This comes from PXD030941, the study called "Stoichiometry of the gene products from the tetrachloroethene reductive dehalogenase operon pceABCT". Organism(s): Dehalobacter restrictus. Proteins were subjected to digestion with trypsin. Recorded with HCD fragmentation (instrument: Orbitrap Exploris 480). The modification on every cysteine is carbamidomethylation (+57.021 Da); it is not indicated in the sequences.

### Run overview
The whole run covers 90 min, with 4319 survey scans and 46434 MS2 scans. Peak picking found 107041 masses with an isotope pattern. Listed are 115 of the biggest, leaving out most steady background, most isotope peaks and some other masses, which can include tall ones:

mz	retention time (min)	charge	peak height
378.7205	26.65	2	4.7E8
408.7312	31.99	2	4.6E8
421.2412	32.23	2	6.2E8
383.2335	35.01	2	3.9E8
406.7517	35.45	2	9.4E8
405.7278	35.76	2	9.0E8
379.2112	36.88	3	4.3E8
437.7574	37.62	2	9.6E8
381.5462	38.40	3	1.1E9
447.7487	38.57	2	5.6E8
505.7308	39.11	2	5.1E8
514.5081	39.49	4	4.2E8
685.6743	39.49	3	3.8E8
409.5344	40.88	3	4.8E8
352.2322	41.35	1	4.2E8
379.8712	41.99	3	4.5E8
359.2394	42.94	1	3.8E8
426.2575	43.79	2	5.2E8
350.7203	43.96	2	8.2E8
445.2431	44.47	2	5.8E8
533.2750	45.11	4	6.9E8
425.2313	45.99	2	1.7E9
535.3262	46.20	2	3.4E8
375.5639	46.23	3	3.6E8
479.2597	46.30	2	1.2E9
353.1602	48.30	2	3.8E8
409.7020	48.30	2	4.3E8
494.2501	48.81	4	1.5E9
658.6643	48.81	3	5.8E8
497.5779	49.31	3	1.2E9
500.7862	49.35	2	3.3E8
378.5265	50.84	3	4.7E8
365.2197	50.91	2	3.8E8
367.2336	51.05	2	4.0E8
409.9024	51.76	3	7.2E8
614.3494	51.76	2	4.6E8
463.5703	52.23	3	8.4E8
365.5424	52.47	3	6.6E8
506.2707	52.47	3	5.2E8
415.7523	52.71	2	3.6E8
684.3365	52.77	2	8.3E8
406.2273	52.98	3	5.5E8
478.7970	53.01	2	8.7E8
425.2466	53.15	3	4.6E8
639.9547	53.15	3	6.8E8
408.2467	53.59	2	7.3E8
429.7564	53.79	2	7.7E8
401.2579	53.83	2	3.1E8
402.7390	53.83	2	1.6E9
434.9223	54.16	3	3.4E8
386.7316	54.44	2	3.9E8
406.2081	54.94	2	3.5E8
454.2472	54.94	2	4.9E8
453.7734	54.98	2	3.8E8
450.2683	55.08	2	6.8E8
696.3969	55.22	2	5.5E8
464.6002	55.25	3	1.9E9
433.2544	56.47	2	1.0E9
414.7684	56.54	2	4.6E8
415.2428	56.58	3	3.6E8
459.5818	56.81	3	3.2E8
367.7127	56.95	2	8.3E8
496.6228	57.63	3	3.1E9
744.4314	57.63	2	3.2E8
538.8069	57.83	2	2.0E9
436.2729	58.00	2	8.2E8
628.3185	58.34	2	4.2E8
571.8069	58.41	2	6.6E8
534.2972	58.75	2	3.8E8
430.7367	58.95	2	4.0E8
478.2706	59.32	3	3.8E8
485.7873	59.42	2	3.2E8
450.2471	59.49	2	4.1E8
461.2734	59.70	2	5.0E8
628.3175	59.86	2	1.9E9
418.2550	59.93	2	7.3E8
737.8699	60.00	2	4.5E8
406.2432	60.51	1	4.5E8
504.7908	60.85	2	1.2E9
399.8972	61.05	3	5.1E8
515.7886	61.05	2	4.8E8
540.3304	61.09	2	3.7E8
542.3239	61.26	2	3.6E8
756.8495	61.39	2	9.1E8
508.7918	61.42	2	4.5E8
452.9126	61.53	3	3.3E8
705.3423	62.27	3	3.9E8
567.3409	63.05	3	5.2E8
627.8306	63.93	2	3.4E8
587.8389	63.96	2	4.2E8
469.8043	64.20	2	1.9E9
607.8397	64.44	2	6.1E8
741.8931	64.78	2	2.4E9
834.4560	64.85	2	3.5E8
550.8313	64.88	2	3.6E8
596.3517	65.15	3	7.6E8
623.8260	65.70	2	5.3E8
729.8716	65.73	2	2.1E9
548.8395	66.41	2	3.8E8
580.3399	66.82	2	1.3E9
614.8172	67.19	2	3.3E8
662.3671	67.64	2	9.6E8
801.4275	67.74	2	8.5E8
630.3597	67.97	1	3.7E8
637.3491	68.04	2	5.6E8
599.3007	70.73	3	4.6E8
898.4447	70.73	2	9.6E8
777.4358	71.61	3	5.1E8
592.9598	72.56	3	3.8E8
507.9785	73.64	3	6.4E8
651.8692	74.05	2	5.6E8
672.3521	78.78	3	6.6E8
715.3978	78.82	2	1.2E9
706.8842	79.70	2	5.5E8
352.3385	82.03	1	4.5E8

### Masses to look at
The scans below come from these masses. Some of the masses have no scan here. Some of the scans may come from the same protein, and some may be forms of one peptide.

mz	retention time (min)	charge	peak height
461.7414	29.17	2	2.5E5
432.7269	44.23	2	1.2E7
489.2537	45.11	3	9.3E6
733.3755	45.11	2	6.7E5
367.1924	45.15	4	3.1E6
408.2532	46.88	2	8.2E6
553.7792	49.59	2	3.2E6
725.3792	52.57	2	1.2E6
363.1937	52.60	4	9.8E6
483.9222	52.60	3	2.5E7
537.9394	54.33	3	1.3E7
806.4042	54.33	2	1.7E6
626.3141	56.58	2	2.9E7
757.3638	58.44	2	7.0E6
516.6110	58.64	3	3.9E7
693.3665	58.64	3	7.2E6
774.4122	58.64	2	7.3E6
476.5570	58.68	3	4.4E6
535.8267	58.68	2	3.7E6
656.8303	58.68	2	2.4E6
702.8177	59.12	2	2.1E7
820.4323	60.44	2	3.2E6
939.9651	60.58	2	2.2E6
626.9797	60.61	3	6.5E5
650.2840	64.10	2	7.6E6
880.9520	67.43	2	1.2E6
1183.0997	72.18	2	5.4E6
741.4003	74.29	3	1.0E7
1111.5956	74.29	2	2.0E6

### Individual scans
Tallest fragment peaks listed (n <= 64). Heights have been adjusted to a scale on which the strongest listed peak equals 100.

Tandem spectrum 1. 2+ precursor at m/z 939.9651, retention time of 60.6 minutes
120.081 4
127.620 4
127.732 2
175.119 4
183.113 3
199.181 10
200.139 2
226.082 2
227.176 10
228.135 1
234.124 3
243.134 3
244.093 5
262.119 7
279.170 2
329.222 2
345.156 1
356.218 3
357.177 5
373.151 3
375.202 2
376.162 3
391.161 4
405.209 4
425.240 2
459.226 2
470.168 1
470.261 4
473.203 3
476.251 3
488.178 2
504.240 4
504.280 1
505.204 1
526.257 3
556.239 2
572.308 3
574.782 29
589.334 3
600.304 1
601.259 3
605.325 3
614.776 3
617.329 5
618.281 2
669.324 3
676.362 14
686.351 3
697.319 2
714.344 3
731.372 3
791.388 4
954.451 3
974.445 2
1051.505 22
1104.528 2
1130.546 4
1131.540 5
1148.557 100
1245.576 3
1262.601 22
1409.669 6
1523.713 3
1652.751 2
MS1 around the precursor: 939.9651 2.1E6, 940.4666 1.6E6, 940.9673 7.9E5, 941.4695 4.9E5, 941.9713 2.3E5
Peptide: ILENFNPPYDATVTER (confidence 99%)
Source protein: Glutamyl-tRNA(Gln) amidotransferase subunit A (gatA, A0A857DIK4)
Fragment assignments: [(1148.557, "y10"), (574.782, "y10++"), (1051.505, "y9"), (1262.601, "y11"), (676.362, "y6"), (199.181, "a2"), (227.176, "b2"), (262.119, "int NF"), (1409.669, "y12"), (357.177, "int LEN"), (1131.540, "y10-NH3"), (244.093, "int EN"), (617.329, "b5"), (405.209, "y3"), (791.388, "y7"), (1130.546, "y10-H2O"), (470.261, "b4"), (175.119, "y1"), (391.161, "int ENF"), (120.081, "imm(F)"), (1245.576, "y11-NH3"), (356.218, "b3"), (376.162, "int NFN"), (1523.713, "y13"), (954.451, "y8"), (714.344, "b6-NH3"), (526.257, "y9++"), (731.372, "b6"), (234.124, "int NF-CO"), (589.334, "a5"), (605.325, "y5"), (243.134, "int LE"), (473.203, "int PPYD"), (373.151, "int ENF-H2O"), (226.082, "int EN-H2O"), (1652.751, "y14"), (505.204, "int ENFN"), (504.280, "y4"), (600.304, "b5-NH3")]

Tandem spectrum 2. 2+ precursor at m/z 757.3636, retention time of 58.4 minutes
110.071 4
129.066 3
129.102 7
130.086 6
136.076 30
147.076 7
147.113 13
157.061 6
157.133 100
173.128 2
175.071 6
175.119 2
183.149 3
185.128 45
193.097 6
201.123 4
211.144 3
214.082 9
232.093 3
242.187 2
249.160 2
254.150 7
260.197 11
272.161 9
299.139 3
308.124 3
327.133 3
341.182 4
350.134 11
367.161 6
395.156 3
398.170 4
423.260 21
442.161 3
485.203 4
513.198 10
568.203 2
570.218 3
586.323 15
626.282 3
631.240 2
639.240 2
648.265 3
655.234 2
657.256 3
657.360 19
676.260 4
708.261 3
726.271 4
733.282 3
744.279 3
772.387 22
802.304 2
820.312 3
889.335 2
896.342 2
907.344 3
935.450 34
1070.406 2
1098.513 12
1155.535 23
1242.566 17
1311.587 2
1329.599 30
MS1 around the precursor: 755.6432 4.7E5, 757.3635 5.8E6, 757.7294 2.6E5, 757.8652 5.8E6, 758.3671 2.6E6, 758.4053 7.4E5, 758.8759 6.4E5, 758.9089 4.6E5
Peptide: ALSSGYYDAYYLK (confidence 99%)
Source protein: Glutamyl-tRNA(Gln) amidotransferase subunit A (gatA, A0A857DIK4)
Fragment assignments: [(157.133, "a2"), (185.128, "b2"), (935.450, "y7"), (1329.599, "y11"), (136.076, "imm(Y)"), (1155.535, "y9"), (772.387, "y6"), (423.260, "y3"), (657.360, "y5"), (1242.566, "y10"), (586.323, "y4"), (147.113, "y1"), (1098.513, "y8"), (260.197, "y2"), (350.134, "int YDA"), (513.198, "int YYDA"), (272.161, "b3"), (214.082, "int SSG-H2O"), (254.150, "b3-H2O"), (147.076, "int SS-CO"), (129.102, "y1-H2O"), (130.086, "y1-NH3"), (175.071, "int SS"), (157.061, "int SS-H2O"), (201.123, "int LS"), (398.170, "int AYY"), (341.182, "b4-H2O"), (327.133, "int YY"), (232.093, "int SSG"), (308.124, "int SGY"), (395.156, "int SSGY"), (299.139, "int YY-CO"), (442.161, "int YYD"), (1311.587, "y11-H2O"), (173.128, "int LS-CO"), (242.187, "y2-H2O")]

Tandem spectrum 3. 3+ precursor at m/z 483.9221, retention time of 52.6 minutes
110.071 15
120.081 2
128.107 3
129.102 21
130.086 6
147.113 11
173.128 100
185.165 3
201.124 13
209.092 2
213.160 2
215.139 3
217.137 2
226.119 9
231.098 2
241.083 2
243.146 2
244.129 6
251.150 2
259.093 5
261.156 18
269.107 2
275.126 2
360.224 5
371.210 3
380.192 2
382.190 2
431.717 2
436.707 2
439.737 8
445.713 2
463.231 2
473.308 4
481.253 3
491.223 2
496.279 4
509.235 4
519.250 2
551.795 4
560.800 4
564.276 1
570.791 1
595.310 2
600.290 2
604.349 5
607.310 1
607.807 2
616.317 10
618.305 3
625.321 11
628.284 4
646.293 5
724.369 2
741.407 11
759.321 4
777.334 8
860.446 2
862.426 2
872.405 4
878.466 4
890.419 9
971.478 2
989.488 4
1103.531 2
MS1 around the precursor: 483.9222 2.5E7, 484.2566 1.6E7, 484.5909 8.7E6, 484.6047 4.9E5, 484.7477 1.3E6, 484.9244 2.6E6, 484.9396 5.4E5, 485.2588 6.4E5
Peptide: SLEELHHMLVNK (confidence 99%)
Source protein: Glutamyl-tRNA(Gln) amidotransferase subunit A (gatA, A0A857DIK4)
Fragment assignments: [(173.128, "a2"), (129.102, "y1-H2O"), (261.156, "y2"), (110.071, "imm(H)"), (201.124, "b2"), (625.321, "y10++"), (147.113, "y1"), (741.407, "y6"), (616.317, "y10-H2O++"), (439.737, "y7++"), (130.086, "y1-NH3"), (244.129, "y2-NH3"), (604.349, "y5"), (259.093, "int EE"), (360.224, "y3"), (560.800, "y9++"), (509.235, "int EELH"), (878.466, "y7"), (473.308, "y4"), (496.279, "y8++"), (551.795, "y9-H2O++"), (371.210, "y6++"), (185.165, "int LV-CO"), (275.126, "int HH"), (241.083, "int EE-H2O"), (519.250, "int LHHM"), (213.160, "int LV"), (251.150, "int LH"), (595.310, "b10++"), (231.098, "int EE-CO"), (380.192, "int ELH"), (243.146, "y2-H2O"), (382.190, "int HML"), (269.107, "int HM")]

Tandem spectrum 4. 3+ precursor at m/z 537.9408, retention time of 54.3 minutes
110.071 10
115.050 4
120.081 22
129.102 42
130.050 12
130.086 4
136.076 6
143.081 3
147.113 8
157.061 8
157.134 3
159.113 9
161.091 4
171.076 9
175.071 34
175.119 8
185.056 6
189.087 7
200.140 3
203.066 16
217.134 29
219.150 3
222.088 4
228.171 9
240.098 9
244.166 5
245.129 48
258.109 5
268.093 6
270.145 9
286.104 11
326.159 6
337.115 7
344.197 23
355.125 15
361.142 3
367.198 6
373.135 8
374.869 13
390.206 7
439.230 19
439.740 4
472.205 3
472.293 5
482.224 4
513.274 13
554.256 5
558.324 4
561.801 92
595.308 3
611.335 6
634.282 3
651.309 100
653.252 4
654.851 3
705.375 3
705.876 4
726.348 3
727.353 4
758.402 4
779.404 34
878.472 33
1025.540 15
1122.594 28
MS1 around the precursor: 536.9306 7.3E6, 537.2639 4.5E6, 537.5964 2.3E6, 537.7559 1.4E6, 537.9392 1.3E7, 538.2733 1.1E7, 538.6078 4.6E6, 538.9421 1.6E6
Peptide: DSTSVPFVKPDYTR (confidence 99%)
Source protein: Glutamyl-tRNA(Gln) amidotransferase subunit A (gatA, A0A857DIK4)
Fragment assignments: [(651.309, "y5"), (561.801, "y9++"), (245.129, "int PF"), (779.404, "y6"), (175.071, "a2"), (878.472, "y7"), (217.134, "int PF-CO"), (1122.594, "y9"), (344.197, "int VPF"), (120.081, "imm(F)"), (439.230, "y3"), (203.066, "b2"), (1025.540, "y8"), (513.274, "y8++"), (286.104, "b3-H2O"), (228.171, "int VK"), (171.076, "int ST-H2O"), (373.135, "b4-H2O"), (175.119, "y1"), (390.206, "y6++"), (189.087, "int ST"), (611.335, "y10++"), (185.056, "b2-H2O"), (326.159, "y5++"), (136.076, "imm(Y)"), (472.293, "int PFVK"), (554.256, "y4"), (161.091, "int ST-CO"), (439.740, "y7++"), (705.876, "y12++ 13C"), (654.851, "y11++"), (634.282, "y5-NH3"), (705.375, "y12++"), (472.205, "b5-H2O")]

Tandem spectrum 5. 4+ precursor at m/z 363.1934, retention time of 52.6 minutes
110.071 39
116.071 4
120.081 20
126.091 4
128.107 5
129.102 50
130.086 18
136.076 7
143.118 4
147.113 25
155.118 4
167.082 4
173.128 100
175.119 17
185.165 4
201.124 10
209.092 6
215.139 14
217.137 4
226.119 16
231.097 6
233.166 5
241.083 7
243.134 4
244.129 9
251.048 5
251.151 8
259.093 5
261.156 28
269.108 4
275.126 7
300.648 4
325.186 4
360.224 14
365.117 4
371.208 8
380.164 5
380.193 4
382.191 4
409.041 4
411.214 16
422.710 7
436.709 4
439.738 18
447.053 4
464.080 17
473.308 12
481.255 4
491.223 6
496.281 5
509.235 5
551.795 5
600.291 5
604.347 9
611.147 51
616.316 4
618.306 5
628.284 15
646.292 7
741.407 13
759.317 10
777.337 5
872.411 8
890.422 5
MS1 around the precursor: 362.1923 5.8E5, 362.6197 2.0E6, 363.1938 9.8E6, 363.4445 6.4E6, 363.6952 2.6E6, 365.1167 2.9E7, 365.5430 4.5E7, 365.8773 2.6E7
The same neutral mass as scan 3, in a different charge state and at about the same time. The peaks in common include scan 3's y2, y3, y4, y5, y6, y6++, y7++ and y8++.
Peptide: SLEELHHMLVNK (confidence 99%)
Source protein: Glutamyl-tRNA(Gln) amidotransferase subunit A (gatA, A0A857DIK4)
Fragment assignments: [(173.128, "a2"), (129.102, "y1-H2O"), (110.071, "imm(H)"), (261.156, "y2"), (147.113, "y1"), (439.738, "y7++"), (130.086, "y1-NH3"), (360.224, "y3"), (215.139, "int LE-CO"), (741.407, "y6"), (473.308, "y4"), (201.124, "b2"), (244.129, "y2-NH3"), (604.347, "y5"), (371.208, "y6++"), (251.151, "int LH"), (275.126, "int HH"), (241.083, "int EE-H2O"), (231.097, "int EE-CO"), (551.795, "y9-H2O++"), (259.093, "int EE"), (509.235, "int EELH"), (496.281, "y8++"), (380.193, "int ELH"), (269.108, "int HM"), (616.316, "y10-H2O++"), (382.191, "int HML"), (243.134, "int LE")]

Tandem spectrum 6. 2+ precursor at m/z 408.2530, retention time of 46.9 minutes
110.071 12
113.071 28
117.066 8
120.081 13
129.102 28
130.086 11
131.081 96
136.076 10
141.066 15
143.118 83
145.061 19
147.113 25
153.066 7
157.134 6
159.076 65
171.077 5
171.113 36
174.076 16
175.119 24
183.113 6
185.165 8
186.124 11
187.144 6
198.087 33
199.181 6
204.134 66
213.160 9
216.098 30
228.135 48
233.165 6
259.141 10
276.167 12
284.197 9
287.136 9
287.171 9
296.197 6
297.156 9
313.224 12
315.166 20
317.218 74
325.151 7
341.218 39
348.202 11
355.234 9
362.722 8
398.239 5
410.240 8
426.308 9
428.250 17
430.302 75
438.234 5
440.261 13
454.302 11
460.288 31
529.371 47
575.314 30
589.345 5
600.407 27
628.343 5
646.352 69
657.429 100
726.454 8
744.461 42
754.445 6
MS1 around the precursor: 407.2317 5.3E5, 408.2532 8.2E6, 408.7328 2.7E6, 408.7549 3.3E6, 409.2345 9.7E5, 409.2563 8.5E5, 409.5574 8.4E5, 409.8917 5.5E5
Peptide: ASGAVLLGK (confidence 99%)
Source protein: Glutamyl-tRNA(Gln) amidotransferase subunit A (gatA, A0A857DIK4)
Fragment assignments: [(657.429, "y7"), (131.081, "a2"), (143.118, "int AV-CO"), (430.302, "y4"), (317.218, "y3"), (204.134, "y2"), (159.076, "b2"), (228.135, "int GAV"), (529.371, "y5"), (744.461, "y8"), (341.218, "int GAVL"), (171.113, "int AV"), (198.087, "b3-H2O"), (216.098, "b3"), (129.102, "y1-H2O"), (600.407, "y6"), (147.113, "y1"), (315.166, "int SGAV"), (145.061, "int SG"), (141.066, "b2-H2O"), (130.086, "y1-NH3"), (186.124, "y2-H2O"), (259.141, "a4"), (284.197, "int AVL"), (213.160, "int VL"), (287.136, "b4"), (185.165, "int VL-CO"), (726.454, "y8-H2O"), (117.066, "int SG-CO")]

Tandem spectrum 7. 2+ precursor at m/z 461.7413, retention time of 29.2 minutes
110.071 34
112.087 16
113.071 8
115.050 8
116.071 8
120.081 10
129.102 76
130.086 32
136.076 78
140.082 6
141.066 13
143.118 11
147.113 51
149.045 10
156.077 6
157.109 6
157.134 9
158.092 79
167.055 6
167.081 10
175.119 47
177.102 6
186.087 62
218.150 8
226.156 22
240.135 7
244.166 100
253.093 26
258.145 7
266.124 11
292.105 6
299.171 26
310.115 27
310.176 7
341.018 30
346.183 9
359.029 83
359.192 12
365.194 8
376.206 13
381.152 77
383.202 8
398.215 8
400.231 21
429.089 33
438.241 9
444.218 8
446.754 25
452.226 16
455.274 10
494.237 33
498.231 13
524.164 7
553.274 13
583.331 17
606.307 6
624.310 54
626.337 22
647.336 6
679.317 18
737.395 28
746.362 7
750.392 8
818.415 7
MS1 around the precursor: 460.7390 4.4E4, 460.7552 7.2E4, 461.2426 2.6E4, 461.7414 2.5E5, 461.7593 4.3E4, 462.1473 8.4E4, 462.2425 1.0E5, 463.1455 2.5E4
Peptide: NAIAGHDPK (confidence 99%)
Source protein: Glutamyl-tRNA(Gln) amidotransferase subunit A (gatA, A0A857DIK4)
Fragment assignments: [(244.166, "y2"), (158.092, "a2"), (381.152, "int AGHD"), (129.102, "y1-H2O"), (186.087, "b2"), (624.310, "y6"), (147.113, "y1"), (110.071, "imm(H)"), (130.086, "y1-NH3"), (737.395, "y7"), (310.115, "int GHD"), (299.171, "b3"), (226.156, "y2-H2O"), (679.317, "b7"), (553.274, "y5"), (359.192, "y3"), (266.124, "int AGH")]

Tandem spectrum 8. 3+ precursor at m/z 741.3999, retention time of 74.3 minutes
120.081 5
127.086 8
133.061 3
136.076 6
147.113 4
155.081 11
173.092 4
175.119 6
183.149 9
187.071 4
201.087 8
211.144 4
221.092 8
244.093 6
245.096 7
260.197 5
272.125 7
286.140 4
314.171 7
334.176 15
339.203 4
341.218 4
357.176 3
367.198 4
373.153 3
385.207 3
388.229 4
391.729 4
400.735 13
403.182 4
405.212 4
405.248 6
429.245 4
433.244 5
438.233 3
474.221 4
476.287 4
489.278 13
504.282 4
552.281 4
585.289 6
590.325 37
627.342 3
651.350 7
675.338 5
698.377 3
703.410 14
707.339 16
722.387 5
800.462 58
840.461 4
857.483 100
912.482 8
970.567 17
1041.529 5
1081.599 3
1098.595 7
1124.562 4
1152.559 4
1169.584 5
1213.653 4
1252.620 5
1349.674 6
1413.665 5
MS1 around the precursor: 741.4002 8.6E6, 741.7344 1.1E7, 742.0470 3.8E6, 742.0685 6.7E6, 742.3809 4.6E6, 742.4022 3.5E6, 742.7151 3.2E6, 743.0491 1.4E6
Peptide: YGLVAFASSLDQIGPLTTNVR (confidence 99%)
Source protein: Glutamyl-tRNA(Gln) amidotransferase subunit A (gatA, A0A857DIK4)
Fragment assignments: [(857.483, "y8"), (800.462, "y7"), (590.325, "y5"), (970.567, "y9"), (334.176, "b3"), (703.410, "y6"), (400.735, "y7++"), (489.278, "y4"), (155.081, "int GP"), (183.149, "int PL-CO"), (221.092, "b2"), (127.086, "int GP-CO"), (651.350, "b6"), (244.093, "int DQ"), (136.076, "imm(Y)"), (175.119, "y1"), (405.248, "a4"), (120.081, "imm(F)"), (722.387, "b7"), (1252.620, "b12"), (433.244, "b4"), (504.282, "b5"), (1213.653, "y11"), (403.182, "int SSLD"), (341.218, "int GLVA"), (388.229, "y3"), (391.729, "y7-H2O++"), (429.245, "y8++"), (476.287, "a5"), (211.144, "int PL"), (840.461, "y8-NH3"), (1124.562, "b11"), (698.377, "y13-H2O++"), (357.176, "int LDQ"), (1081.599, "y10-NH3")]
Probably mixed in: EAALAELLPM(ox)QEGDFYGILK, charge 3, m/z 742.04; its peaks: y1 147.113, b2 201.087, y2 260.197, b3 272.125, b4 385.207, b6 585.289, y8 912.482, y9 1041.529, y10 1169.584, y12 1413.665

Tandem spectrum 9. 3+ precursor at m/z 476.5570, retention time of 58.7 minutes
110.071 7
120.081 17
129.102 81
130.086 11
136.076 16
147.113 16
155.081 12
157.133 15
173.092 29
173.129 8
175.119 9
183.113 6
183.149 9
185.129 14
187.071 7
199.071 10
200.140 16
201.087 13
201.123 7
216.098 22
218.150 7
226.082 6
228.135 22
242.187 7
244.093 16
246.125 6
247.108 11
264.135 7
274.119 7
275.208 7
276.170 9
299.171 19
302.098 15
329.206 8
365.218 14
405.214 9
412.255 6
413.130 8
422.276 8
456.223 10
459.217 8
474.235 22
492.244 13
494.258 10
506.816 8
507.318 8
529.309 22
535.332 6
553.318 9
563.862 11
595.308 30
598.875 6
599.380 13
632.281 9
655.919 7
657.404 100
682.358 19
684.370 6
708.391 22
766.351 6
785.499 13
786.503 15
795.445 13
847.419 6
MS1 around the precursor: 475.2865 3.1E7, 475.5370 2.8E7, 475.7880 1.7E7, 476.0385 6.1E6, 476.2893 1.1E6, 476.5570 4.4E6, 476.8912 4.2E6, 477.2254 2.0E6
Peptide: AEADDMIEMFKK (confidence 99%)
Source protein: Glutamyl-tRNA(Gln) amidotransferase subunit A (gatA, A0A857DIK4)
Fragment assignments: [(129.102, "y1-H2O"), (173.092, "a2"), (682.358, "y5"), (120.081, "imm(F)"), (147.113, "y1"), (795.445, "y6"), (201.087, "b2"), (130.086, "y1-NH3"), (553.318, "y4"), (422.276, "y3"), (275.208, "y2")]
Probably mixed in: QYLSPLALNLKPSGIRK, charge 4, m/z 475.29; its peaks: b3 405.214, b4 492.244, y6 657.404, y7 785.499

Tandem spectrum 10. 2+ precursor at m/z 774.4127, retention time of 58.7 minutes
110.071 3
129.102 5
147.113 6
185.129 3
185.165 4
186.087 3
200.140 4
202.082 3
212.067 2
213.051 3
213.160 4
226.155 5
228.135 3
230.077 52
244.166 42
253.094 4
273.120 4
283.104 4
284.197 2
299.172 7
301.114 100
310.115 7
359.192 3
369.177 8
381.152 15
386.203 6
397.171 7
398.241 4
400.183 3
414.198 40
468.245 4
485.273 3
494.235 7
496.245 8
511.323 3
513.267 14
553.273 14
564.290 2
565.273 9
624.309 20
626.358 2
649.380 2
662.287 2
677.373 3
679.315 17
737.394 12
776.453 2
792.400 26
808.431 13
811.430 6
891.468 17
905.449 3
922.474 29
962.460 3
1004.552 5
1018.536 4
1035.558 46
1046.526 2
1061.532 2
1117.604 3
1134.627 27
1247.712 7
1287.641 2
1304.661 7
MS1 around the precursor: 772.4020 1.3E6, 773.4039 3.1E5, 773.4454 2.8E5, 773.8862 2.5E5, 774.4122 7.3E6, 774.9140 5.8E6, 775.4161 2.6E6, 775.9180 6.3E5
Relative to scan 7, the neutral mass is about 625.34 Da heavier. Recurring here: that scan's y1, y2, y3, y5, y6 and y7. Moved by the same mass: scan 7's b2 to 811.430 (b8 here), b7 to 1304.661 (b13 here).
Peptide: DNALVLNAIAGHDPK (confidence 99%)
Source protein: Glutamyl-tRNA(Gln) amidotransferase subunit A (gatA, A0A857DIK4)
Fragment assignments: [(301.114, "b3"), (230.077, "b2"), (1035.558, "y10"), (244.166, "y2"), (414.198, "b4"), (922.474, "y9"), (1134.627, "y11"), (624.309, "y6"), (381.152, "int AGHD"), (553.273, "y5"), (513.267, "b5"), (808.431, "y8"), (737.394, "y7"), (1304.661, "b13"), (310.115, "int GHD"), (299.172, "int NAL"), (1247.712, "y12"), (397.171, "b4-NH3"), (386.203, "a4"), (147.113, "y1"), (811.430, "b8"), (129.102, "y1-H2O"), (226.155, "y2-H2O"), (200.140, "int LN-CO"), (283.104, "b3-H2O"), (273.120, "a3"), (398.241, "int NALV"), (185.165, "int LV-CO"), (253.094, "int HD"), (1018.536, "y10-NH3"), (213.160, "int LV"), (185.129, "int AL"), (359.192, "y3"), (485.273, "a5"), (1117.604, "y11-NH3"), (110.071, "imm(H)"), (228.135, "int LN"), (905.449, "y9-NH3"), (186.087, "int NA"), (202.082, "a2"), (213.051, "b2-NH3"), (284.197, "int ALV"), (212.067, "b2-H2O"), (1287.641, "b13-NH3")]

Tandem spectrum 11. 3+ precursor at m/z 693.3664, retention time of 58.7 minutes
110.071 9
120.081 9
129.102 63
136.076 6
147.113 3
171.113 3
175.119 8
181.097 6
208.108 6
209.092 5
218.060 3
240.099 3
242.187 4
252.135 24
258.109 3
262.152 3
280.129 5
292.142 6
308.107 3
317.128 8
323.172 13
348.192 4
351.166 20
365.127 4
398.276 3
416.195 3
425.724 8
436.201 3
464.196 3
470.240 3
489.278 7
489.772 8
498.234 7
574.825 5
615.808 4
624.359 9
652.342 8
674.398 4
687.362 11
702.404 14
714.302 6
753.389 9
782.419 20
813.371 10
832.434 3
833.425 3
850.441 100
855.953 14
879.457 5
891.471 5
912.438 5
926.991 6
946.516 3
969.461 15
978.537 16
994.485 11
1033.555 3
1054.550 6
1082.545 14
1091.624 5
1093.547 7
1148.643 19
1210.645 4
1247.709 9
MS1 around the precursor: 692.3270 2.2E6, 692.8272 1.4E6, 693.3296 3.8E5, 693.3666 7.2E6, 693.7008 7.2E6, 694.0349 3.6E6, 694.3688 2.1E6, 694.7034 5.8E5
Peptide: QPAAFCGVVGLKPTYGAVSR (confidence 99%)
Source protein: Glutamyl-tRNA(Gln) amidotransferase subunit A (gatA, A0A857DIK4)
Fragment assignments: [(850.441, "y8"), (782.419, "y15++"), (351.166, "b4-NH3"), (1148.643, "y11"), (978.537, "y9"), (969.461, "b10-H2O"), (1082.545, "b11-H2O"), (855.953, "y16++"), (702.404, "y14++"), (687.362, "precursor-H2O+++"), (813.371, "b8-H2O"), (120.081, "imm(F)"), (1247.709, "y12"), (753.389, "y7"), (624.359, "y12++"), (652.342, "y6"), (317.128, "int CGV"), (489.772, "y9++"), (425.724, "y8++"), (175.119, "y1"), (489.278, "y5"), (498.234, "b5-NH3"), (926.991, "y18++"), (208.108, "b2-H2O"), (136.076, "imm(Y)"), (714.302, "b7-H2O"), (209.092, "b2-NH3"), (891.471, "y17++"), (574.825, "y11++"), (1091.624, "y10"), (280.129, "b3-NH3"), (912.438, "b9-H2O"), (365.127, "int FCG"), (1210.645, "b12-H2O"), (242.187, "int LK"), (832.434, "y8-H2O"), (308.107, "int FC"), (398.276, "int VGLK"), (171.113, "int GL"), (262.152, "y2"), (464.196, "int FCGV"), (218.060, "int CG"), (416.195, "int CGVV")]

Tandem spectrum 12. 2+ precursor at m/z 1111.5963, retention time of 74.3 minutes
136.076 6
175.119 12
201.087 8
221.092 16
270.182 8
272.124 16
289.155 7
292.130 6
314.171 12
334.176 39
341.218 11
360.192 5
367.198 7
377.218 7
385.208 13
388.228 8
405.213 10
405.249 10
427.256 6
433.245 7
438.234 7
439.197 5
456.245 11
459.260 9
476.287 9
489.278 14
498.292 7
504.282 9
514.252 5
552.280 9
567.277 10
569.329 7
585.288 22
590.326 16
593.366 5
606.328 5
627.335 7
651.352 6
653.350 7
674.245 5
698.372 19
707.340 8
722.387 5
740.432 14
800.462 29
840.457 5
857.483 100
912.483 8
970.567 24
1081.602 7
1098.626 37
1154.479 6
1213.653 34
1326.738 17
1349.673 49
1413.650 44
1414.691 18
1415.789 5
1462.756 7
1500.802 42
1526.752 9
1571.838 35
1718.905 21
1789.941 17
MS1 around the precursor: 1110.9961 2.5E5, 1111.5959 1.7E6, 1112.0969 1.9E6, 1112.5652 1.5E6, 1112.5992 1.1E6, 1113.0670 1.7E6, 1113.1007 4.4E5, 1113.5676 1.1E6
The same neutral mass as scan 8, at another charge and at about the same time. Recurring here: that scan's y1, y3, y4, y5, y7, y8, y9 and y11.
Peptide: YGLVAFASSLDQIGPLTTNVR (confidence 99%)
Source protein: Glutamyl-tRNA(Gln) amidotransferase subunit A (gatA, A0A857DIK4)
Fragment assignments: [(857.483, "y8"), (1500.802, "y14"), (334.176, "b3"), (1098.626, "y10"), (1571.838, "y15"), (1213.653, "y11"), (800.462, "y7"), (970.567, "y9"), (1718.905, "y16"), (1326.738, "y12"), (1789.941, "y17"), (590.326, "y5"), (221.092, "b2"), (489.278, "y4"), (175.119, "y1"), (341.218, "int GLVA"), (405.249, "a4"), (476.287, "a5"), (504.282, "b5"), (388.228, "y3"), (270.182, "int GLV"), (1081.602, "y10-NH3"), (433.245, "b4"), (651.352, "b6"), (136.076, "imm(Y)"), (722.387, "b7"), (840.457, "y8-NH3")]
Probably mixed in: EAALAELLPM(ox)QEGDFYGILK, charge 2, m/z 1112.56; its peaks: b2 201.087, b3 272.124, b4 385.208, b5 456.245, b6 585.288, y5 593.366, b7 698.372, y6 740.432, y8 912.483, y13 1526.752

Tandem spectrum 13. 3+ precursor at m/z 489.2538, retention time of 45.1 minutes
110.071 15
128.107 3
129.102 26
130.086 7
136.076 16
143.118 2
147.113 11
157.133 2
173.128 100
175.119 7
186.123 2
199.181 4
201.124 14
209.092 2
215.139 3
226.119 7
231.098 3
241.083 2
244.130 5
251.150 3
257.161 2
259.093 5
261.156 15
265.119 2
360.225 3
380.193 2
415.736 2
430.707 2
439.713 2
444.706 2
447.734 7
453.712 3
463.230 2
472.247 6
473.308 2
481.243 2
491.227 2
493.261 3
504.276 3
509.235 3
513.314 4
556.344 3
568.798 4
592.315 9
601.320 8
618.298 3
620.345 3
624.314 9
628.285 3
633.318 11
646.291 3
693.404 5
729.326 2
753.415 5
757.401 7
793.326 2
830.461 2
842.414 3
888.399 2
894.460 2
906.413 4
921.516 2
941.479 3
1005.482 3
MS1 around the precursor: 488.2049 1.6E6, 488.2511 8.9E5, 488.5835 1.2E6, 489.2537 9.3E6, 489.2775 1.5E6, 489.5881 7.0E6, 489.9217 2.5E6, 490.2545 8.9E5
Against scan 5, the neutral mass is about 16.00 Da heavier. Shared peaks include scan 5's b2, y1, y2, y3 and y4. Shifted by that mass, divided by the ion's charge: that scan's y5 to 620.345, y6 to 757.401, y7++ to 447.734, y8++ to 504.276.
Peptide: SLEELHHM(ox)LVNK (confidence 99%)
Source protein: Glutamyl-tRNA(Gln) amidotransferase subunit A (gatA, A0A857DIK4)
Fragment assignments: [(173.128, "a2"), (129.102, "y1-H2O"), (110.071, "imm(H)"), (261.156, "y2"), (201.124, "b2"), (633.318, "y10++"), (147.113, "y1"), (624.314, "y10-H2O++"), (601.320, "y10-CH4SO++"), (130.086, "y1-NH3"), (757.401, "y6"), (447.734, "y7++"), (244.130, "y2-NH3"), (693.404, "y6-CH4SO"), (259.093, "int EE"), (568.798, "y9++"), (509.235, "int EELH"), (504.276, "y8++"), (620.345, "y5"), (231.098, "int EE-CO"), (556.344, "y5-CH4SO"), (360.225, "y3"), (251.150, "int LH"), (473.308, "y4"), (830.461, "y7-CH4SO"), (415.736, "y7-CH4SO++"), (894.460, "y7"), (241.083, "int EE-H2O"), (380.193, "int ELH")]

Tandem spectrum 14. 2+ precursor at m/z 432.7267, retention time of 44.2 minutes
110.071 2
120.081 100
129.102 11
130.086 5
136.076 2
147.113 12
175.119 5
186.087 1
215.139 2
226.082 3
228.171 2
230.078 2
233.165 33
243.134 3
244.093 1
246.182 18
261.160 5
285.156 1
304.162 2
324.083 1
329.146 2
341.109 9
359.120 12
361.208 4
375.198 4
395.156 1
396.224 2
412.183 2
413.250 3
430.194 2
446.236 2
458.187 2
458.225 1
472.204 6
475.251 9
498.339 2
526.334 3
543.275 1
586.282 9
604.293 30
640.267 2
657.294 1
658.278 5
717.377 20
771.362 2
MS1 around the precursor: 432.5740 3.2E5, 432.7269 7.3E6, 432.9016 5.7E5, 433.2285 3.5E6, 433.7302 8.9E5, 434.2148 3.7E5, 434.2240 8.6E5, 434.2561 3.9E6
Peptide: FLENDVK (confidence 99%)
Source protein: Glutamyl-tRNA(Gln) amidotransferase subunit A (gatA, A0A857DIK4)
Fragment assignments: [(120.081, "imm(F)"), (233.165, "a2"), (604.293, "y5"), (717.377, "y6"), (246.182, "y2"), (147.113, "y1"), (359.120, "int END"), (129.102, "y1-H2O"), (341.109, "int END-H2O"), (586.282, "y5-H2O"), (475.251, "y4"), (472.204, "int LEND"), (261.160, "b2"), (130.086, "y1-NH3"), (361.208, "y3"), (226.082, "int EN-H2O"), (243.134, "int LE"), (228.171, "y2-H2O"), (230.078, "int ND"), (458.187, "int ENDV"), (329.146, "int NDV"), (215.139, "int LE-CO"), (458.225, "y4-NH3"), (244.093, "int EN")]

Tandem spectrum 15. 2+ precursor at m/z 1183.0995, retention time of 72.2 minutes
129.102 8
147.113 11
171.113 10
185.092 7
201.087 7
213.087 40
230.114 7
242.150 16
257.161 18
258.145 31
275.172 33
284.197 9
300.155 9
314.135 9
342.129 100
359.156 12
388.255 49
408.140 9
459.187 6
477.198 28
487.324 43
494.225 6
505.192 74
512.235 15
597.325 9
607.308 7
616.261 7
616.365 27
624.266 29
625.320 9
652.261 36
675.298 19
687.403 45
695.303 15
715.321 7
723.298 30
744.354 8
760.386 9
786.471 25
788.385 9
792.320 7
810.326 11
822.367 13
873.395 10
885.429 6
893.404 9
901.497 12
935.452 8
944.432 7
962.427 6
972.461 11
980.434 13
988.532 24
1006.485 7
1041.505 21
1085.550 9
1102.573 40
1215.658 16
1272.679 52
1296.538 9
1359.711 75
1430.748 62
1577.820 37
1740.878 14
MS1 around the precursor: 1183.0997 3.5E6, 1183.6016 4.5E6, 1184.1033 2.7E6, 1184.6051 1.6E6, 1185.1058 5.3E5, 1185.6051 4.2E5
Peptide: IGIPDEYFASGLNSDVAEVIQK (confidence 99%)
Source protein: Glutamyl-tRNA(Gln) amidotransferase subunit A (gatA, A0A857DIK4)
Fragment assignments: [(342.129, "int PDE"), (1359.711, "y13"), (505.192, "int PDEY"), (1430.748, "y14"), (1272.679, "y12"), (388.255, "y3"), (687.403, "y6"), (487.324, "y4"), (1102.573, "y10"), (213.087, "int PD"), (1577.820, "y15"), (652.261, "int PDEYF"), (275.172, "y2"), (258.145, "y2-NH3"), (723.298, "int PDEYFA"), (616.365, "y5"), (786.471, "y7"), (988.532, "y9"), (1041.505, "y19++"), (257.161, "y2-H2O"), (1215.658, "y11"), (242.150, "int IQ"), (1740.878, "y16"), (901.497, "y8"), (147.113, "y1"), (171.113, "b2"), (300.155, "int VAE"), (597.325, "a6"), (408.140, "int DEY"), (284.197, "b3"), (788.385, "b7"), (760.386, "a7"), (1085.550, "y10-NH3"), (625.320, "b6"), (129.102, "y1-H2O"), (935.452, "b8"), (1006.485, "b9"), (607.308, "b6-H2O"), (185.092, "int PD-CO"), (201.087, "int AE")]

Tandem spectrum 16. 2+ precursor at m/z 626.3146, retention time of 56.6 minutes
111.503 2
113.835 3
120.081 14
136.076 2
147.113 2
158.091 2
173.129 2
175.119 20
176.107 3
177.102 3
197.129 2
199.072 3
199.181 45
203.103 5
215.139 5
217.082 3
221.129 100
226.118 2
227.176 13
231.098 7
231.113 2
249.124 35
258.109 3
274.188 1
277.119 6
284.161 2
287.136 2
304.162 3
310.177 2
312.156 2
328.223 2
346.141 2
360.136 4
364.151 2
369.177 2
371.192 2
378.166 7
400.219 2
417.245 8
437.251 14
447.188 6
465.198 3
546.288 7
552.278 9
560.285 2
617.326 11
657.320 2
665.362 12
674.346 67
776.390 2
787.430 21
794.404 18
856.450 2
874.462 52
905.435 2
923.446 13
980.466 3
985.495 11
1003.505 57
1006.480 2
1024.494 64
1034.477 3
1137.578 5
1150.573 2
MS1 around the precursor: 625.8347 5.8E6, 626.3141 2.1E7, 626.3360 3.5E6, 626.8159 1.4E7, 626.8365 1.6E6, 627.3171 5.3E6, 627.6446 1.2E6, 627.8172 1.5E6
Peptide: TFESLGAEIER (confidence 99%)
Source protein: Glutamyl-tRNA(Gln) amidotransferase subunit A (gatA, A0A857DIK4)
Fragment assignments: [(221.129, "a2"), (674.346, "y6"), (1003.505, "y9"), (874.462, "y8"), (249.124, "b2"), (787.430, "y7"), (175.119, "y1"), (120.081, "imm(F)"), (985.495, "y9-H2O"), (617.326, "y5"), (417.245, "y3"), (378.166, "b3"), (546.288, "y4"), (277.119, "int FE"), (447.188, "b4-H2O"), (465.198, "b4"), (304.162, "y2"), (258.109, "int GAE"), (199.072, "int ES-H2O"), (217.082, "int ES"), (364.151, "int FES"), (287.136, "y2-NH3"), (1150.573, "y10"), (346.141, "int FES-H2O"), (856.450, "y8-H2O"), (231.113, "b2-H2O"), (657.320, "y6-NH3"), (371.192, "int LGAE"), (158.091, "y1-NH3"), (400.219, "y3-NH3")]
Probably mixed in: IITEEIDYVR, charge 2, m/z 625.83; its peaks: b2 227.176, y2 274.188, b3 328.223, y3 437.251, y4 552.278, y5 665.362, y6 794.404, y7 923.446, y8 1024.494, y9 1137.578

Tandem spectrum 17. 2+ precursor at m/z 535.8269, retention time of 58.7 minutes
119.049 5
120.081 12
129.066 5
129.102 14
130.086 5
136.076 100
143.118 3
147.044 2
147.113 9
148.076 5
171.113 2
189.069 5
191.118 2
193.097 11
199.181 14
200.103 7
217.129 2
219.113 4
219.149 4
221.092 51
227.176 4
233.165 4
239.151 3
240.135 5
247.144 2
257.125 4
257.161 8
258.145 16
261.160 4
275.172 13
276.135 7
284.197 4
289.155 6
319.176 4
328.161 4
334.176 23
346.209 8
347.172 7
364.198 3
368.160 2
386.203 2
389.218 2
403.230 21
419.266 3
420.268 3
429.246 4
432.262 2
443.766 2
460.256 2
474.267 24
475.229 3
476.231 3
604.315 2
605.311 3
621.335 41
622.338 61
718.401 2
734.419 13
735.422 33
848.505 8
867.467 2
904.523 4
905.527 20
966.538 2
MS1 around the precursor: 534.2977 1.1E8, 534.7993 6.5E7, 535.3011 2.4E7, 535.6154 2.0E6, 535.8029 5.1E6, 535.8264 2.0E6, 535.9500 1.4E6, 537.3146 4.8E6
Peptide: no peptide assigned
A peptide near this m/z would explain some peaks: YGLIFAGAQK, charge 2, m/z 534.30; its peaks: y1 147.113, b2 221.092, y2 275.172, b3 334.176, y3 346.209, y4 403.230, y5 474.267, y6 621.335, y7 734.419, y9 904.523

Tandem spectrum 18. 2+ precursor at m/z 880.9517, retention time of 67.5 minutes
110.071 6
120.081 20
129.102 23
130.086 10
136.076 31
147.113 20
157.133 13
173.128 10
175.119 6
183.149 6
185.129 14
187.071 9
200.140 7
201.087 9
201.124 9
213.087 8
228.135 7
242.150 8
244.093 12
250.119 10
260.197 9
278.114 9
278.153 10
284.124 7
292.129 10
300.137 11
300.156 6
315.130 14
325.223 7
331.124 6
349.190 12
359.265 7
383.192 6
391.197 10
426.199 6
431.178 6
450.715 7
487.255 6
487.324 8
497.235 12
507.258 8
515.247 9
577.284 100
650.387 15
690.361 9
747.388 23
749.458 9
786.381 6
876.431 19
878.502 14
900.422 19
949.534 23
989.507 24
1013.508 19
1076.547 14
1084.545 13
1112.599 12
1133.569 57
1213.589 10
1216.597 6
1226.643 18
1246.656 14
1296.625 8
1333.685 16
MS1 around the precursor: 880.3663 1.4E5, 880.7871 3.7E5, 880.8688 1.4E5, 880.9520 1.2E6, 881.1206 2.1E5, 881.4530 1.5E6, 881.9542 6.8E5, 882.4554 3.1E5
Peptide: IAGGESLGSLEGLPMAMK (confidence 99%)
Source protein: Glutamyl-tRNA(Gln) amidotransferase subunit A (gatA, A0A857DIK4)
Fragment assignments: [(577.284, "y5"), (1133.569, "y11"), (989.507, "y9"), (747.388, "y7"), (129.102, "y1-H2O"), (147.113, "y1"), (876.431, "y8"), (1333.685, "y13"), (315.130, "int AGGE"), (1246.656, "y12"), (185.129, "b2"), (1076.547, "y10"), (157.133, "a2"), (497.235, "b6-H2O"), (244.093, "int GGE"), (349.190, "y3"), (300.137, "int PMA"), (278.153, "y2"), (173.128, "int SL-CO"), (130.086, "y1-NH3"), (201.124, "int SL"), (690.361, "y6"), (515.247, "b6"), (187.071, "int GE"), (242.150, "b3"), (331.124, "int GGES"), (487.255, "a6"), (300.156, "int LEG"), (431.178, "int PMAM")]

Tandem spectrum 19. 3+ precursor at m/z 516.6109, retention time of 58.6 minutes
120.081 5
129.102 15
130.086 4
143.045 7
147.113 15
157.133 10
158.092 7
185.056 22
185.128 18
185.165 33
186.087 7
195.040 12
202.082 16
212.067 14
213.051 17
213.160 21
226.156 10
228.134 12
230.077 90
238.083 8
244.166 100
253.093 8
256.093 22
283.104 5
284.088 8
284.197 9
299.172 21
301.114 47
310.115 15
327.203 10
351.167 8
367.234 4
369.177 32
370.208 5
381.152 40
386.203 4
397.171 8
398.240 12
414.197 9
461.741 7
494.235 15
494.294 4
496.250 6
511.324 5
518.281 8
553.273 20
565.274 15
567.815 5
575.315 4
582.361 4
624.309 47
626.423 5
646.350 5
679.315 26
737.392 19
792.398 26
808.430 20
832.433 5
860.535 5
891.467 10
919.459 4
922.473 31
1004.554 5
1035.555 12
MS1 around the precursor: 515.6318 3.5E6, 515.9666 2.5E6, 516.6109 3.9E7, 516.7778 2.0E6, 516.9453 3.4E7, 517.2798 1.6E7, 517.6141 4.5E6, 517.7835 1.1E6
Same neutral mass as scan 10, in a different charge state and at about the same time. Recurring here: scan 10's y1, y2, y5, y6, y7, y8, y9 and y10.
Peptide: DNALVLNAIAGHDPK (confidence 99%)
Source protein: Glutamyl-tRNA(Gln) amidotransferase subunit A (gatA, A0A857DIK4)
Fragment assignments: [(244.166, "y2"), (230.077, "b2"), (624.309, "y6"), (301.114, "b3"), (381.152, "int AGHD"), (185.165, "int LV-CO"), (922.473, "y9"), (299.172, "int NAL"), (213.160, "int LV"), (553.273, "y5"), (808.430, "y8"), (737.392, "y7"), (185.128, "int AL"), (213.051, "b2-NH3"), (202.082, "a2"), (147.113, "y1"), (129.102, "y1-H2O"), (310.115, "int GHD"), (212.067, "b2-H2O"), (398.240, "int NALV"), (228.134, "int LN"), (1035.555, "y10"), (327.203, "int VLN"), (226.156, "y2-H2O"), (157.133, "int AL-CO"), (284.197, "int ALV"), (414.197, "b4"), (253.093, "int HD"), (518.281, "y10++"), (284.088, "b3-NH3"), (397.171, "b4-NH3"), (158.092, "int NA-CO"), (186.087, "int NA"), (461.741, "y9++"), (496.250, "y4"), (370.208, "int NAIA"), (567.815, "y11++"), (283.104, "b3-H2O"), (386.203, "a4"), (130.086, "y1-NH3")]

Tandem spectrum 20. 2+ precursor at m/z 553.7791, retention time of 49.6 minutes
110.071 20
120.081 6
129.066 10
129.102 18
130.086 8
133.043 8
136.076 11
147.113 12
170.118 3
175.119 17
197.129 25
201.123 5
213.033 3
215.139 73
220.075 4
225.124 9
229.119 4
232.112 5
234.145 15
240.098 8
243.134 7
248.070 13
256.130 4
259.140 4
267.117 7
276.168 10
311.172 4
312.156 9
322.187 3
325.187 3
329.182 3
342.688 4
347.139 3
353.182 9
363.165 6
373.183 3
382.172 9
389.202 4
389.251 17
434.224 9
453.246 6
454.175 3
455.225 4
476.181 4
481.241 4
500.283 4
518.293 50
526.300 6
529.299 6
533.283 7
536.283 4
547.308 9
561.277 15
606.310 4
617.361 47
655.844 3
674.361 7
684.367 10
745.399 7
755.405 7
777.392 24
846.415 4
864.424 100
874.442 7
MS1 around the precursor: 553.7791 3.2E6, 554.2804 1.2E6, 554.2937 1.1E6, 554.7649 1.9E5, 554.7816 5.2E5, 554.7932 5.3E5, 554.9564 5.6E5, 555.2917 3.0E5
Peptide: EISCVELTR (confidence 99%)
Source protein: Glutamyl-tRNA(Gln) amidotransferase subunit A (gatA, A0A857DIK4)
Fragment assignments: [(864.424, "y7"), (215.139, "a2"), (518.293, "y4"), (617.361, "y5"), (777.392, "y6"), (389.251, "y3"), (175.119, "y1"), (248.070, "int SC"), (276.168, "y2"), (225.124, "b2-H2O"), (312.156, "b3-H2O"), (133.043, "imm(C(cam))"), (243.134, "b2"), (201.123, "int IS"), (259.140, "y2-NH3"), (220.075, "int SC-CO"), (476.181, "int SCVE"), (500.283, "y4-H2O"), (229.119, "int VE"), (846.415, "y7-H2O"), (389.202, "y6++"), (347.139, "int SCV")]

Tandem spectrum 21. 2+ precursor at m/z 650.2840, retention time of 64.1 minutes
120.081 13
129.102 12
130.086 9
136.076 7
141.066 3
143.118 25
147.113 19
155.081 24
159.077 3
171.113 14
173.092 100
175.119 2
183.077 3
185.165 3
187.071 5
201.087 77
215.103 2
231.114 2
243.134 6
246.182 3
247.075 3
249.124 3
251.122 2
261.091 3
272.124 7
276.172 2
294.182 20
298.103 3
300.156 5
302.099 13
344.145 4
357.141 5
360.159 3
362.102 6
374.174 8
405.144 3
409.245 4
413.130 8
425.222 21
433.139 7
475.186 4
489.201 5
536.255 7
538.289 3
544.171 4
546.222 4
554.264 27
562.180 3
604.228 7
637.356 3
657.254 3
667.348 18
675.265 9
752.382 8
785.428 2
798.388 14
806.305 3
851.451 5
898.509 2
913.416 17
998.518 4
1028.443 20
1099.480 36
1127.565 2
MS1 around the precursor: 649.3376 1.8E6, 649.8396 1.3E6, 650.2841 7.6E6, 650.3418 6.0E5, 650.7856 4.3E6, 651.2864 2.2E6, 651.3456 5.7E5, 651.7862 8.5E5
Compared with scan 9, the neutral mass is about 128.10 Da lighter. Shared peaks include that scan's b2 and y1. Shifted by that mass: scan 9's y3 to 294.182 (y2 here), y4 to 425.222 (y3 here), y5 to 554.264 (y4 here), y6 to 667.348 (y5 here).
Peptide: AEADDMIEMFK (confidence 99%)
Source protein: Glutamyl-tRNA(Gln) amidotransferase subunit A (gatA, A0A857DIK4)
Fragment assignments: [(173.092, "a2"), (201.087, "b2"), (1099.480, "y9"), (554.264, "y4"), (425.222, "y3"), (294.182, "y2"), (1028.443, "y8"), (147.113, "y1"), (667.348, "y5"), (913.416, "y7"), (798.388, "y6"), (302.099, "int ADD"), (120.081, "imm(F)"), (129.102, "y1-H2O"), (130.086, "y1-NH3"), (374.174, "int MIE"), (536.255, "y4-H2O"), (433.139, "int ADDM"), (272.124, "b3"), (243.134, "int IE"), (362.102, "int DDM"), (489.201, "int DMIE"), (187.071, "int AD"), (475.186, "int DDMI"), (247.075, "int DM"), (360.159, "int DMI"), (159.077, "int AD-CO"), (261.091, "int EM"), (183.077, "b2-H2O"), (276.172, "y2-H2O")]

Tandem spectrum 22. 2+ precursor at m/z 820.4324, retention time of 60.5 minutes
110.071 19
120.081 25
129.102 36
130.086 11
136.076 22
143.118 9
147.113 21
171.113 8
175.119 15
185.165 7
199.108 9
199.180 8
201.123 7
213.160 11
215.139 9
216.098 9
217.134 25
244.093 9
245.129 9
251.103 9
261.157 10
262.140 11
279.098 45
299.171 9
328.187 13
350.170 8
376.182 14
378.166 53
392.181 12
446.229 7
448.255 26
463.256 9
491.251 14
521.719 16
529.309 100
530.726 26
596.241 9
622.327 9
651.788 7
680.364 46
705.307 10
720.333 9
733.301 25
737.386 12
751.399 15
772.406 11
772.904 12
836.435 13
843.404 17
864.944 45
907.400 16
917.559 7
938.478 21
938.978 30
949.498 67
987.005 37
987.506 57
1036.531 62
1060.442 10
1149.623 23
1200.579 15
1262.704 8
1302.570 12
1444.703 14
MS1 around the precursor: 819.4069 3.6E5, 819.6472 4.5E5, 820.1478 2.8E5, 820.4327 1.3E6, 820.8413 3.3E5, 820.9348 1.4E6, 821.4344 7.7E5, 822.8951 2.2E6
Peptide: YDVLLSPTAPTTAYK (confidence 99%)
Source protein: Glutamyl-tRNA(Gln) amidotransferase subunit A (gatA, A0A857DIK4)
Fragment assignments: [(949.498, "y9"), (1036.531, "y10"), (378.166, "b3"), (680.364, "y6"), (279.098, "b2"), (129.102, "y1-H2O"), (1149.623, "y11"), (136.076, "imm(Y)"), (147.113, "y1"), (751.399, "y7"), (491.251, "b4"), (328.187, "int DVL"), (130.086, "y1-NH3"), (251.103, "a2"), (463.256, "a4"), (1262.704, "y12"), (350.170, "a3")]
Probably mixed in: NETHNHPTEIEPFGGAATCLGGAIRDPLSGR, charge 4, m/z 819.40; its peaks: y1 175.119, b2 244.093, y5 529.309, b5 596.241, b6 733.301, b9 1060.442, b11 1302.570

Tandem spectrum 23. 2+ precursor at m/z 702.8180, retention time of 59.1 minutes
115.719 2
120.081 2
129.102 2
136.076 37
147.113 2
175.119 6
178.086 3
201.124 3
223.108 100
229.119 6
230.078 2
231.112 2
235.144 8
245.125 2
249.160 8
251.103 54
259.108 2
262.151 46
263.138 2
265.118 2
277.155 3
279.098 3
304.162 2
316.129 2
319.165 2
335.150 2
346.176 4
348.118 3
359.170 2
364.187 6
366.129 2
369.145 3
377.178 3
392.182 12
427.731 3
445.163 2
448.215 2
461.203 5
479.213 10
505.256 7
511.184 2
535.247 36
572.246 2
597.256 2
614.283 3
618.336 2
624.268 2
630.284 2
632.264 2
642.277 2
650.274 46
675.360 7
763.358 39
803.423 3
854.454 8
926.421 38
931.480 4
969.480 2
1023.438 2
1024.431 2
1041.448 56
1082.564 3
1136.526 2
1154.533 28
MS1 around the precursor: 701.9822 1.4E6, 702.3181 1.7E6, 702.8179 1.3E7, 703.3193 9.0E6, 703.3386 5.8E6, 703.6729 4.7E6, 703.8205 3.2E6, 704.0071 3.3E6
Peptide: SYLDYIDSADSR (confidence 99%)
Source protein: Glutamyl-tRNA(Gln) amidotransferase subunit A (gatA, A0A857DIK4)
Fragment assignments: [(223.108, "a2"), (1041.448, "y9"), (251.103, "b2"), (650.274, "y6"), (262.151, "y2"), (763.358, "y7"), (926.421, "y8"), (136.076, "imm(Y)"), (535.247, "y5"), (1154.533, "y10"), (392.182, "int YLD"), (479.213, "b4"), (249.160, "int YL-CO"), (364.187, "b3"), (175.119, "y1"), (229.119, "int LD"), (461.203, "b4-H2O"), (346.176, "b3-H2O"), (201.124, "int LD-CO"), (279.098, "int DY"), (277.155, "int YL"), (377.178, "y3"), (614.283, "a5"), (1136.526, "y10-H2O"), (448.215, "y4"), (642.277, "b5"), (1024.431, "y9-NH3"), (1023.438, "y9-H2O"), (245.125, "y2-NH3"), (359.170, "y3-H2O"), (624.268, "b5-H2O"), (632.264, "y6-H2O")]

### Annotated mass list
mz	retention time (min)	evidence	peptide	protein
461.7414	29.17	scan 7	NAIAGHDPK	gatA
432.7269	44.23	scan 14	FLENDVK	gatA
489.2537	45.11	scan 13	SLEELHHM(ox)LVNK	gatA
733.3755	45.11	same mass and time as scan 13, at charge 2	SLEELHHM(ox)LVNK	gatA
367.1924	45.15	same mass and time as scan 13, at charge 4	SLEELHHM(ox)LVNK	gatA
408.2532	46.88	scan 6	ASGAVLLGK	gatA
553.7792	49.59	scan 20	EISCVELTR	gatA
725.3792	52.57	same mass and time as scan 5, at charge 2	SLEELHHMLVNK	gatA
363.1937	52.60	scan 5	SLEELHHMLVNK	gatA
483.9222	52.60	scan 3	SLEELHHMLVNK	gatA
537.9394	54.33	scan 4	DSTSVPFVKPDYTR	gatA
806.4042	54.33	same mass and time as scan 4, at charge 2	DSTSVPFVKPDYTR	gatA
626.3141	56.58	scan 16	TFESLGAEIER	gatA
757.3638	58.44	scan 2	ALSSGYYDAYYLK	gatA
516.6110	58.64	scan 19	DNALVLNAIAGHDPK	gatA
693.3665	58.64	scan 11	QPAAFCGVVGLKPTYGAVSR	gatA
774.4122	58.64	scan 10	DNALVLNAIAGHDPK	gatA
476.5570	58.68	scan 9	AEADDMIEMFKK	gatA
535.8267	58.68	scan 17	unlabelled	-
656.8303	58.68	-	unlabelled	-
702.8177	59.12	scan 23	SYLDYIDSADSR	gatA
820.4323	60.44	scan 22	YDVLLSPTAPTTAYK	gatA
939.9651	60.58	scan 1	ILENFNPPYDATVTER	gatA
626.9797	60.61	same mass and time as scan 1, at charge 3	ILENFNPPYDATVTER	gatA
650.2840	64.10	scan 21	AEADDMIEMFK	gatA
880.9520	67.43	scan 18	IAGGESLGSLEGLPMAMK	gatA
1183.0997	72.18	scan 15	IGIPDEYFASGLNSDVAEVIQK	gatA
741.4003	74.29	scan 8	YGLVAFASSLDQIGPLTTNVR	gatA
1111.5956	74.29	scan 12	YGLVAFASSLDQIGPLTTNVR	gatA

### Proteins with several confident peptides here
- Scans 1, 2, 3, 4, 5, 6, 7, 8, 9, 10, 11, 12, 13, 14, 15, 16, 18, 19, 20, 21, 22 and 23: 18 peptides of Glutamyl-tRNA(Gln) amidotransferase subunit A (gatA, A0A857DIK4). These scans cover residues 6-38, 61-78, 94-109, 112-120, 180-256, 260-281, 285-295, 332-343, 363-375 and 394-408 of its 487 residues.